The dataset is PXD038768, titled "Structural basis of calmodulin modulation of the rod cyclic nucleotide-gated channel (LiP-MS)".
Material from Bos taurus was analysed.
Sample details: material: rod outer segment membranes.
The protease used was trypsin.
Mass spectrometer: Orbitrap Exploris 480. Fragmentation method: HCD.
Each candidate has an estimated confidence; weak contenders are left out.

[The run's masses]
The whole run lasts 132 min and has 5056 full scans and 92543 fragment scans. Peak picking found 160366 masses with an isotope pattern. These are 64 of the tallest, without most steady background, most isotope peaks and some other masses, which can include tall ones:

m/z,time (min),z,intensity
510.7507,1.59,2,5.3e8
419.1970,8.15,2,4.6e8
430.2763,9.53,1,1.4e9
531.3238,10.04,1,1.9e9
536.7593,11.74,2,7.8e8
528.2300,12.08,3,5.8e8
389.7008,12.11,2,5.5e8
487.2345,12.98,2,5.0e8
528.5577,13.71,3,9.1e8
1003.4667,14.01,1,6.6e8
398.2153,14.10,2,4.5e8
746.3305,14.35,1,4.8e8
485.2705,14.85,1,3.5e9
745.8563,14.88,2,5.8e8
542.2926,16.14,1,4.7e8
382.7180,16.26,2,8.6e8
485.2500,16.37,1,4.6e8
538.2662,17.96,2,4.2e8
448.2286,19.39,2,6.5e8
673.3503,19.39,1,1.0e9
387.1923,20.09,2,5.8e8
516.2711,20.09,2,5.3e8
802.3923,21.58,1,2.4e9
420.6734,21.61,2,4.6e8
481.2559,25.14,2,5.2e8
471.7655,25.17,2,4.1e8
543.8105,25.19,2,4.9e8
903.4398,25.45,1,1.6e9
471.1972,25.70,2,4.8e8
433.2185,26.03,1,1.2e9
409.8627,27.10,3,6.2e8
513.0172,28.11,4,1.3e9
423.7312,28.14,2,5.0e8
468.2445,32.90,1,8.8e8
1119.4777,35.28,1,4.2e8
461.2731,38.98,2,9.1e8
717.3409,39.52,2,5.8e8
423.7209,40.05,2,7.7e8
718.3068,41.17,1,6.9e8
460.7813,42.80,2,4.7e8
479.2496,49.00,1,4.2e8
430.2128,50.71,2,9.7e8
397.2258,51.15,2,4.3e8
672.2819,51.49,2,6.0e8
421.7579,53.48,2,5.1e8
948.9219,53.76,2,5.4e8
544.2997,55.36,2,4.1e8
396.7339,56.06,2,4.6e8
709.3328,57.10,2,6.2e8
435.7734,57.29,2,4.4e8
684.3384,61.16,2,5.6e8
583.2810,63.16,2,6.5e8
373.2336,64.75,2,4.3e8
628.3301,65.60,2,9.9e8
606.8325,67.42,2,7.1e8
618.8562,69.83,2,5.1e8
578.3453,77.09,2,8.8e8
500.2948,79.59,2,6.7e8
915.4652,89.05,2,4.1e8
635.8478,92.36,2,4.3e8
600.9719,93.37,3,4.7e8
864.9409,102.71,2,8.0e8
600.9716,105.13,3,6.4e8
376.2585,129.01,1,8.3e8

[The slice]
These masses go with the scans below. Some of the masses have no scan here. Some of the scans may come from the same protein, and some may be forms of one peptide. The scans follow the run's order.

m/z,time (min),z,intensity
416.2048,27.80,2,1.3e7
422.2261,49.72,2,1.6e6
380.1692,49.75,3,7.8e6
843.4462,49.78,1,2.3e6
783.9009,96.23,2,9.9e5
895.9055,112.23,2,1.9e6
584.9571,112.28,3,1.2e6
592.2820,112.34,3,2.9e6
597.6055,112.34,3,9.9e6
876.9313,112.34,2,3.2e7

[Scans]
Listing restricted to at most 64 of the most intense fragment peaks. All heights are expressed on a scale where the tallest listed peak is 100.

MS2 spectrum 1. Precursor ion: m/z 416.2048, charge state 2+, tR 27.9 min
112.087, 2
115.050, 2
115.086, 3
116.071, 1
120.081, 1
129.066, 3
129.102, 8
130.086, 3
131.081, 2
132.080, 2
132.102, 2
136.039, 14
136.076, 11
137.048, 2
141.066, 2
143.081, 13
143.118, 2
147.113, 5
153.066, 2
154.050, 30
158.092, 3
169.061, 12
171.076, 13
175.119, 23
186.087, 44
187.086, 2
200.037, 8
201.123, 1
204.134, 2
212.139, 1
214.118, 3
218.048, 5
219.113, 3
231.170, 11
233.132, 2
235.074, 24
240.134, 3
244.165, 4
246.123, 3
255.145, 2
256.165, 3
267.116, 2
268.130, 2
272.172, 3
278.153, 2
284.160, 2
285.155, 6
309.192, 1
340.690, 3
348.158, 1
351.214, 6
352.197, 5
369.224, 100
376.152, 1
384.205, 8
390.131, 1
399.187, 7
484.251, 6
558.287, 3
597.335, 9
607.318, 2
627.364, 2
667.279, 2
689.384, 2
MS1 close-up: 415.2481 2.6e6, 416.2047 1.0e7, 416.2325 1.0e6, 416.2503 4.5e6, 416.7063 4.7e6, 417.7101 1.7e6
Leading candidate: SM[Oxidation]IDPPR
Probability: 0.99
Protein: Sodium/potassium-transporting ATPase subunit alpha-1 (ATP1A1, Q08DA1) (or a close relative)
Matched peaks:
112.087, 2 R-NH3 immonium
115.050, 2 ?
115.086, 3 ?
116.071, 1 ?
120.081, 1 ?
129.066, 3 ?
129.102, 8 ?
130.086, 3 ?
131.081, 2 ?
132.080, 2 ?
132.102, 2 ?
136.039, 14 ?
136.076, 11 ?
137.048, 2 ?
141.066, 2 ?
143.081, 13 ?
143.118, 2 ?
147.113, 5 ?
153.066, 2 ?
154.050, 30 ?
158.092, 3 y1-NH3
169.061, 12 ?
171.076, 13 b2-CH4SO
175.119, 23 y1
186.087, 44 ?
187.086, 2 ?
200.037, 8 ?
201.123, 1 ?
204.134, 2 ?
212.139, 1 ?
214.118, 3 ?
218.048, 5 ?
219.113, 3 ?
231.170, 11 ?
233.132, 2 ?
235.074, 24 b2
240.134, 3 ?
244.165, 4 ?
246.123, 3 ?
255.145, 2 y2-NH3
256.165, 3 ?
267.116, 2 ?
268.130, 2 ?
272.172, 3 y2
278.153, 2 ?
284.160, 2 b3-CH4SO
285.155, 6 ?
309.192, 1 ?
340.690, 3 ?
348.158, 1 b3
351.214, 6 y3-H2O
352.197, 5 y3-NH3
369.224, 100 y3
376.152, 1 M[Oxidation]ID internal
384.205, 8 p-CH4SO^2
390.131, 1 ?
399.187, 7 b4-CH4SO
484.251, 6 y4
558.287, 3 ?
597.335, 9 y5
607.318, 2 ?
627.364, 2 ?
667.279, 2 ?
689.384, 2 ?

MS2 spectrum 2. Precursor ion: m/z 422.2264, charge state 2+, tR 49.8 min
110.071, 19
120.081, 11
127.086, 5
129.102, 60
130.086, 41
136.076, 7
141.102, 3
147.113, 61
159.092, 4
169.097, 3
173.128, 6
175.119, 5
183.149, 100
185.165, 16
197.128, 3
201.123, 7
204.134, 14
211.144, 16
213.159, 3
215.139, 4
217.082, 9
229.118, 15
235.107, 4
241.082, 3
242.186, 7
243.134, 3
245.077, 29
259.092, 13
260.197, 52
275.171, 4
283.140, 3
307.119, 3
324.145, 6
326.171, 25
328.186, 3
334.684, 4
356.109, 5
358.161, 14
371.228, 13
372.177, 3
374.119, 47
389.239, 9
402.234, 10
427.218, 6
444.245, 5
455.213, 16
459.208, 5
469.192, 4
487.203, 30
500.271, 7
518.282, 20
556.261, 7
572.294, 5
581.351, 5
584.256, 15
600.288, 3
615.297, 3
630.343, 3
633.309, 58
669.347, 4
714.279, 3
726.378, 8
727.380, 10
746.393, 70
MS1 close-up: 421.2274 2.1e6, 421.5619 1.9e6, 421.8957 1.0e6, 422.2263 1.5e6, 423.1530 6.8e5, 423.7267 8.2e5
Leading candidate: PLDEELK
Probability: 0.99
Protein: Sodium/potassium-transporting ATPase subunit alpha-1 (ATP1A1, Q08DA1)
Matched peaks:
110.071, 19 ?
120.081, 11 ?
127.086, 5 ?
129.102, 60 y1-H2O
130.086, 41 y1-NH3
136.076, 7 ?
141.102, 3 ?
147.113, 61 y1
159.092, 4 ?
169.097, 3 ?
173.128, 6 ?
175.119, 5 ?
183.149, 100 a2
185.165, 16 ?
197.128, 3 ?
201.123, 7 LD-CO internal
204.134, 14 ?
211.144, 16 b2
213.159, 3 ?
215.139, 4 EL-CO internal
217.082, 9 DE-CO internal
229.118, 15 LD internal
235.107, 4 ?
241.082, 3 EE-H2O internal
242.186, 7 y2-H2O
243.134, 3 EL internal
245.077, 29 DE internal
259.092, 13 EE internal
260.197, 52 y2
275.171, 4 ?
283.140, 3 ?
307.119, 3 ?
324.145, 6 ?
326.171, 25 b3
328.186, 3 ?
334.684, 4 ?
356.109, 5 DEE-H2O internal
358.161, 14 LDE internal
371.228, 13 y3-H2O
372.177, 3 EEL internal
374.119, 47 DEE internal
389.239, 9 y3
402.234, 10 ?
427.218, 6 a4
444.245, 5 ?
455.213, 16 b4
459.208, 5 ?
469.192, 4 ?
487.203, 30 LDEE internal
500.271, 7 y4-H2O
518.282, 20 y4
556.261, 7 a5
572.294, 5 ?
581.351, 5 ?
584.256, 15 b5
600.288, 3 ?
615.297, 3 y5-H2O
630.343, 3 ?
633.309, 58 y5
669.347, 4 ?
714.279, 3 ?
726.378, 8 ?
727.380, 10 ?
746.393, 70 y6

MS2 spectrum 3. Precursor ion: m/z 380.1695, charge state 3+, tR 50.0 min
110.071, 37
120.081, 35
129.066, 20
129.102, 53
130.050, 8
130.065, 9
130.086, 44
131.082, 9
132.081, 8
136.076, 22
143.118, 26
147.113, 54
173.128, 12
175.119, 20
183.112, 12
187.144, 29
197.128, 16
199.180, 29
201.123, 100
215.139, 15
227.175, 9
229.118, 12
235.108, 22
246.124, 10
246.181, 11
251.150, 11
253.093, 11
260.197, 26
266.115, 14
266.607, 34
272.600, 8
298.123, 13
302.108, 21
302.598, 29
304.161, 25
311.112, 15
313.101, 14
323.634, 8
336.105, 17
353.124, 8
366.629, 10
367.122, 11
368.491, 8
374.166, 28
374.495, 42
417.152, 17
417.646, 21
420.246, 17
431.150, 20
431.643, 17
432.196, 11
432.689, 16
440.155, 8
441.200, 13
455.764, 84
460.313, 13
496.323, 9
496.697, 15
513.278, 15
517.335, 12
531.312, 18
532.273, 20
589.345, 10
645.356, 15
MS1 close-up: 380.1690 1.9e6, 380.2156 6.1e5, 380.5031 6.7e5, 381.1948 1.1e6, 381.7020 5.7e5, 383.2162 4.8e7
Leading candidate: EQPLDEELK with a calcium ion in place of two protons (+37.947 Da) (unlocalised)
Probability: 0.40
Protein: Sodium/potassium-transporting ATPase subunit alpha-1 (ATP1A1, Q08DA1), if the peptide is right
Matched peaks:
110.071, 37 ?
120.081, 35 ?
129.066, 20 ?
129.102, 53 y1-H2O
130.050, 8 ?
130.065, 9 ?
130.086, 44 y1-NH3
131.082, 9 ?
132.081, 8 ?
136.076, 22 ?
143.118, 26 ?
147.113, 54 y1
173.128, 12 ?
175.119, 20 ?
183.112, 12 ?
187.144, 29 ?
197.128, 16 ?
199.180, 29 ?
201.123, 100 ?
215.139, 15 ?
227.175, 9 ?
229.118, 12 ?
235.108, 22 ?
246.124, 10 ?
246.181, 11 ?
251.150, 11 ?
253.093, 11 ?
260.197, 26 y2
266.115, 14 ?
266.607, 34 ?
272.600, 8 ?
298.123, 13 ?
302.108, 21 ?
302.598, 29 ?
304.161, 25 ?
311.112, 15 ?
313.101, 14 ?
323.634, 8 ?
336.105, 17 ?
353.124, 8 ?
366.629, 10 ?
367.122, 11 ?
368.491, 8 ?
374.166, 28 p-H2O^3
374.495, 42 p-NH3^3
417.152, 17 ?
417.646, 21 ?
420.246, 17 ?
431.150, 20 ?
431.643, 17 ?
432.196, 11 y7-H2O^2
432.689, 16 y7-NH3^2
440.155, 8 ?
441.200, 13 y7^2
455.764, 84 ?
460.313, 13 ?
496.323, 9 ?
496.697, 15 ?
513.278, 15 ?
517.335, 12 ?
531.312, 18 ?
532.273, 20 ?
589.345, 10 ?
645.356, 15 ?

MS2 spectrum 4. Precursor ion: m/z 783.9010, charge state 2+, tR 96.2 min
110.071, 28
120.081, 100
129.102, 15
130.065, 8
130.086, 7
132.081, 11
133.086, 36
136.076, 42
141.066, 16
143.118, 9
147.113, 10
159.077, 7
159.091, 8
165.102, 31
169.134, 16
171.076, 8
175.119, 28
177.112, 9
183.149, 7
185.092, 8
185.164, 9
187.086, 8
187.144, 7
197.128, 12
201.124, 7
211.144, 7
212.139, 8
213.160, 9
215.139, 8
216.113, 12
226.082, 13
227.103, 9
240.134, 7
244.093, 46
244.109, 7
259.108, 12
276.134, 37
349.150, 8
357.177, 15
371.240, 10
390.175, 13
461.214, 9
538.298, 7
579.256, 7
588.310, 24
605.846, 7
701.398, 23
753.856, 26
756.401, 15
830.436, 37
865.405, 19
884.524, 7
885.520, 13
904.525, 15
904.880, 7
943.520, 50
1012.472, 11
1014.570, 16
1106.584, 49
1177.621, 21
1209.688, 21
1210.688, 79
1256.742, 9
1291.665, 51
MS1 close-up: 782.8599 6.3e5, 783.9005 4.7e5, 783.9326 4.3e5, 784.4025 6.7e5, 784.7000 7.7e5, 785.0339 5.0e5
Leading candidate: FQNAYLELGGLGER
Probability: 0.99
Protein: Sodium/potassium-transporting ATPase subunit alpha-1 (ATP1A1, Q08DA1) (or a close relative)
Matched peaks:
110.071, 28 ?
120.081, 100 F immonium
129.102, 15 ?
130.065, 8 ?
130.086, 7 ?
132.081, 11 ?
133.086, 36 ?
136.076, 42 Y immonium
141.066, 16 ?
143.118, 9 ?
147.113, 10 ?
159.077, 7 ?
159.091, 8 ?
165.102, 31 ?
169.134, 16 ?
171.076, 8 ?
175.119, 28 y1
177.112, 9 ?
183.149, 7 ?
185.092, 8 ?
185.164, 9 ?
187.086, 8 ?
187.144, 7 ?
197.128, 12 ?
201.124, 7 ?
211.144, 7 ?
212.139, 8 ?
213.160, 9 ?
215.139, 8 ?
216.113, 12 ?
226.082, 13 ?
227.103, 9 ?
240.134, 7 ?
244.093, 46 ?
244.109, 7 ?
259.108, 12 b2-NH3
276.134, 37 b2
349.150, 8 NAY internal
357.177, 15 ELGG internal
371.240, 10 ?
390.175, 13 b3
461.214, 9 b4
538.298, 7 ?
579.256, 7 ?
588.310, 24 y6
605.846, 7 ?
701.398, 23 y7
753.856, 26 ?
756.401, 15 ?
830.436, 37 y8
865.405, 19 ?
884.524, 7 ?
885.520, 13 ?
904.525, 15 ?
904.880, 7 ?
943.520, 50 y9
1012.472, 11 ?
1014.570, 16 ?
1106.584, 49 y10
1177.621, 21 y11
1209.688, 21 ?
1210.688, 79 ?
1256.742, 9 ?
1291.665, 51 y12

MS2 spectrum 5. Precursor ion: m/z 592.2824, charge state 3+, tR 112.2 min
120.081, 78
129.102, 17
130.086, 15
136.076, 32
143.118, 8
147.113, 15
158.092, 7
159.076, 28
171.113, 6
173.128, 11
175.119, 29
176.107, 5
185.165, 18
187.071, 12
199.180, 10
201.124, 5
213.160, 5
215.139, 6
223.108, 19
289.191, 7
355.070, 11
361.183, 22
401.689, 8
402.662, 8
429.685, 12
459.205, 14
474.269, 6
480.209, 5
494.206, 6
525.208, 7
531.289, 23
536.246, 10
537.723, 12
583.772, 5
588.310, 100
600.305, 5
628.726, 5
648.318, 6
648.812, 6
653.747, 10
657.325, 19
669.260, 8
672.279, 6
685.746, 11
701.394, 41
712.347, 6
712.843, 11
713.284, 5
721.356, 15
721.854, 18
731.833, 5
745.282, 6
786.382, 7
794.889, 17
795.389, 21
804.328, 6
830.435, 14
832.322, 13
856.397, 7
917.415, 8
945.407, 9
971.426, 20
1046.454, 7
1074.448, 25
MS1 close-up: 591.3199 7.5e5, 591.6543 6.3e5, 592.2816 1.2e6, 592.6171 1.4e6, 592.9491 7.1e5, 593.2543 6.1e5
Leading candidate: no confident match

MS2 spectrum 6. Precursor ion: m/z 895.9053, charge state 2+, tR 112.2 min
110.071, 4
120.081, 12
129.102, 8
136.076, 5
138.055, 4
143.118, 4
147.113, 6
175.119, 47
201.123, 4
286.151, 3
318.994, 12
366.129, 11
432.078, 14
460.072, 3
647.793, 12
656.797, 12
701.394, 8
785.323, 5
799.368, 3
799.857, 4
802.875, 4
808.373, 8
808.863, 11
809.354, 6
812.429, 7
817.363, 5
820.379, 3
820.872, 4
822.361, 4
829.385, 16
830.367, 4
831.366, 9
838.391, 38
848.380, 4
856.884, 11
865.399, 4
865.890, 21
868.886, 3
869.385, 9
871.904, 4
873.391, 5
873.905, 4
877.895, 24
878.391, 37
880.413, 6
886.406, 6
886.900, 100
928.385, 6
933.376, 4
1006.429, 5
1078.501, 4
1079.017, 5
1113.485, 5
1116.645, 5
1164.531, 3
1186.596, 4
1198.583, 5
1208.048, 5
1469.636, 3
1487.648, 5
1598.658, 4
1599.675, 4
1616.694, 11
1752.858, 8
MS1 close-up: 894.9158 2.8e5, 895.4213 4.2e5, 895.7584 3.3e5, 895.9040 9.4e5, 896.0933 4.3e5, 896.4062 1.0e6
Leading candidate: no peptide assigned

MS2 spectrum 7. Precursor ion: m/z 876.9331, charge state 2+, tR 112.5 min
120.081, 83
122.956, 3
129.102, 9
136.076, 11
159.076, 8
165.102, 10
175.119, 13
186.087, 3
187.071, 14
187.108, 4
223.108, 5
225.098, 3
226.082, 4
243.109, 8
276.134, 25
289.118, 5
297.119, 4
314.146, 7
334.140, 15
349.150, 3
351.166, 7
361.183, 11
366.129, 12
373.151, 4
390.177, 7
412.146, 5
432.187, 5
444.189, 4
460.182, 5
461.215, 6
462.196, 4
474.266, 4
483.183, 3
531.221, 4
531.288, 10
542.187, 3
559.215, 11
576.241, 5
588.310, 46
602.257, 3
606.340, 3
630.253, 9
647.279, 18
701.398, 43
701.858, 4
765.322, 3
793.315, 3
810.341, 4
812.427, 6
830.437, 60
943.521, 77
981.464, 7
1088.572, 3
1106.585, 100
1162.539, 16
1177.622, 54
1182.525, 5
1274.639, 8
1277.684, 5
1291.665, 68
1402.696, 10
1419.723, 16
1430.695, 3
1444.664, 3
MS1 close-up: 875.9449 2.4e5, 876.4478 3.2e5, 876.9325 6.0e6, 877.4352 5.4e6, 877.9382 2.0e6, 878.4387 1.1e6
Relative to scan 4, the neutral mass is about 186.06 Da heavier. The peaks in common include that scan's y1, y6, y7, y8, y9, y10, y11 and y12. Shifted by that mass: scan 4's b2 to 462.196 (b4 here), b3 to 576.241 (b5 here), b4 to 647.279 (b6 here).
Leading candidate: DAFQNAYLELGGLGER
Probability: 0.99
Protein: Sodium/potassium-transporting ATPase subunit alpha-1 (ATP1A1, Q08DA1) (or a close relative)
Matched peaks:
120.081, 83 F immonium
122.956, 3 ?
129.102, 9 ?
136.076, 11 Y immonium
159.076, 8 a2
165.102, 10 ?
175.119, 13 y1
186.087, 3 NA internal
187.071, 14 b2
187.108, 4 ?
223.108, 5 ?
225.098, 3 ?
226.082, 4 ?
243.109, 8 QN internal
276.134, 25 FQ internal
289.118, 5 ?
297.119, 4 ?
314.146, 7 QNA internal
334.140, 15 b3
349.150, 3 NAY internal
351.166, 7 ?
361.183, 11 y3
366.129, 12 ?
373.151, 4 ?
390.177, 7 FQN internal
412.146, 5 ?
432.187, 5 ?
444.189, 4 b4-H2O
460.182, 5 ?
461.215, 6 AFQN internal
462.196, 4 b4
474.266, 4 y4
483.183, 3 ?
531.221, 4 ?
531.288, 10 y5
542.187, 3 ?
559.215, 11 b5-NH3
576.241, 5 b5
588.310, 46 y6
602.257, 3 ?
606.340, 3 ?
630.253, 9 b6-NH3
647.279, 18 b6
701.398, 43 y7
701.858, 4 y13-NH3^2
765.322, 3 ?
793.315, 3 b7-NH3
810.341, 4 b7
812.427, 6 y8-H2O
830.437, 60 y8
943.521, 77 y9
981.464, 7 ?
1088.572, 3 y10-H2O
1106.585, 100 y10
1162.539, 16 ?
1177.622, 54 y11
1182.525, 5 ?
1274.639, 8 y12-NH3
1277.684, 5 ?
1291.665, 68 y12
1402.696, 10 y13-NH3
1419.723, 16 y13
1430.695, 3 ?
1444.664, 3 ?

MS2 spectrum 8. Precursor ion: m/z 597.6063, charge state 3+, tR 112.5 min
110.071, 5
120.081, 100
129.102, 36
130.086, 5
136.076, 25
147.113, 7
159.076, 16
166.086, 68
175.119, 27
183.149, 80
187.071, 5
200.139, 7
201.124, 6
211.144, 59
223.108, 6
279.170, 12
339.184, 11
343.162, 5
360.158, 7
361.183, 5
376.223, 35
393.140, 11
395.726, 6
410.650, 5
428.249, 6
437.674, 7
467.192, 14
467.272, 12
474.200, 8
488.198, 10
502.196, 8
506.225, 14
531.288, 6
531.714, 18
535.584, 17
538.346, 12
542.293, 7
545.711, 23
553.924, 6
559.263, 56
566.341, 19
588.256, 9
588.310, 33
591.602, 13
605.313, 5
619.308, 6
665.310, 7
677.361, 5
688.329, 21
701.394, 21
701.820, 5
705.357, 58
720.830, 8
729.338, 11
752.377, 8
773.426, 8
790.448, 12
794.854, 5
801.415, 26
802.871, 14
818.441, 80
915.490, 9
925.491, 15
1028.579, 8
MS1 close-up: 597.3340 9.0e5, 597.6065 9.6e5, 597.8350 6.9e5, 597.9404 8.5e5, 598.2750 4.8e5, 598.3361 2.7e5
Against scan 7, the neutral mass is about 37.95 Da heavier. Shared peaks include that scan's b2, y1, y3, y5, y6 and y7.
Leading candidate: DAFQNAYLELGGLGER plus a calcium ion in place of two protons (+37.947 Da), site not determined
Probability: 0.75
Protein: Sodium/potassium-transporting ATPase subunit alpha-1 (ATP1A1, Q08DA1) (or a close relative), if the peptide is right
Matched peaks:
110.071, 5 ?
120.081, 100 F immonium
129.102, 36 ?
130.086, 5 ?
136.076, 25 Y immonium
147.113, 7 ?
159.076, 16 a2
166.086, 68 ?
175.119, 27 y1
183.149, 80 ?
187.071, 5 b2
200.139, 7 ?
201.124, 6 ?
211.144, 59 ?
223.108, 6 ?
279.170, 12 ?
339.184, 11 ?
343.162, 5 ?
360.158, 7 ?
361.183, 5 y3
376.223, 35 ?
393.140, 11 ?
395.726, 6 ?
410.650, 5 ?
428.249, 6 ?
437.674, 7 ?
467.192, 14 ?
467.272, 12 ?
474.200, 8 ?
488.198, 10 ?
502.196, 8 ?
506.225, 14 ?
531.288, 6 y5
531.714, 18 ?
535.584, 17 y14^3
538.346, 12 ?
542.293, 7 ?
545.711, 23 ?
553.924, 6 ?
559.263, 56 y15^3
566.341, 19 ?
588.256, 9 ?
588.310, 33 y6
591.602, 13 p-H2O^3
605.313, 5 ?
619.308, 6 ?
665.310, 7 y12^2
677.361, 5 ?
688.329, 21 ?
701.394, 21 y7
701.820, 5 ?
705.357, 58 ?
720.830, 8 y13-NH3^2
729.338, 11 y13^2
752.377, 8 ?
773.426, 8 ?
790.448, 12 ?
794.854, 5 ?
801.415, 26 ?
802.871, 14 y14^2
818.441, 80 ?
915.490, 9 ?
925.491, 15 ?
1028.579, 8 ?

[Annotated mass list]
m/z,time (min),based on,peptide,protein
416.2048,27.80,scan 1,SM[Oxidation]IDPPR,ATP1A1 (or a close relative)
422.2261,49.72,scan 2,PLDEELK,ATP1A1
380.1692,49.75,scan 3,EQPLDEELK + a calcium ion in place of two protons (+37.947 Da) (site open) (only a guess),"ATP1A1, if the peptide is right"
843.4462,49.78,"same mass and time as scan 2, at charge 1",PLDEELK,ATP1A1
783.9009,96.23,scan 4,FQNAYLELGGLGER,ATP1A1 (or a close relative)
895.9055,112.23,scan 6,no label,-
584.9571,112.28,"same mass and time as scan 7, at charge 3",DAFQNAYLELGGLGER,ATP1A1 (or a close relative)
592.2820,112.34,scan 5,no label,-
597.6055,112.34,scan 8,"DAFQNAYLELGGLGER, carrying a calcium ion in place of two protons (+37.947 Da) at an undetermined site (uncertain)","ATP1A1 (or a close relative), if the peptide is right"
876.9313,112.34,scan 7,DAFQNAYLELGGLGER,ATP1A1 (or a close relative)

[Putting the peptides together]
- Scans 1, 2, 4 and 7: 4 peptides of Sodium/potassium-transporting ATPase subunit alpha-1 (ATP1A1, Q08DA1). These scans cover residues 527-549 and 588-594 of its 1021 residues. 3 of the peptides could also come from a close relative. Scans 3 and 8 may belong here too.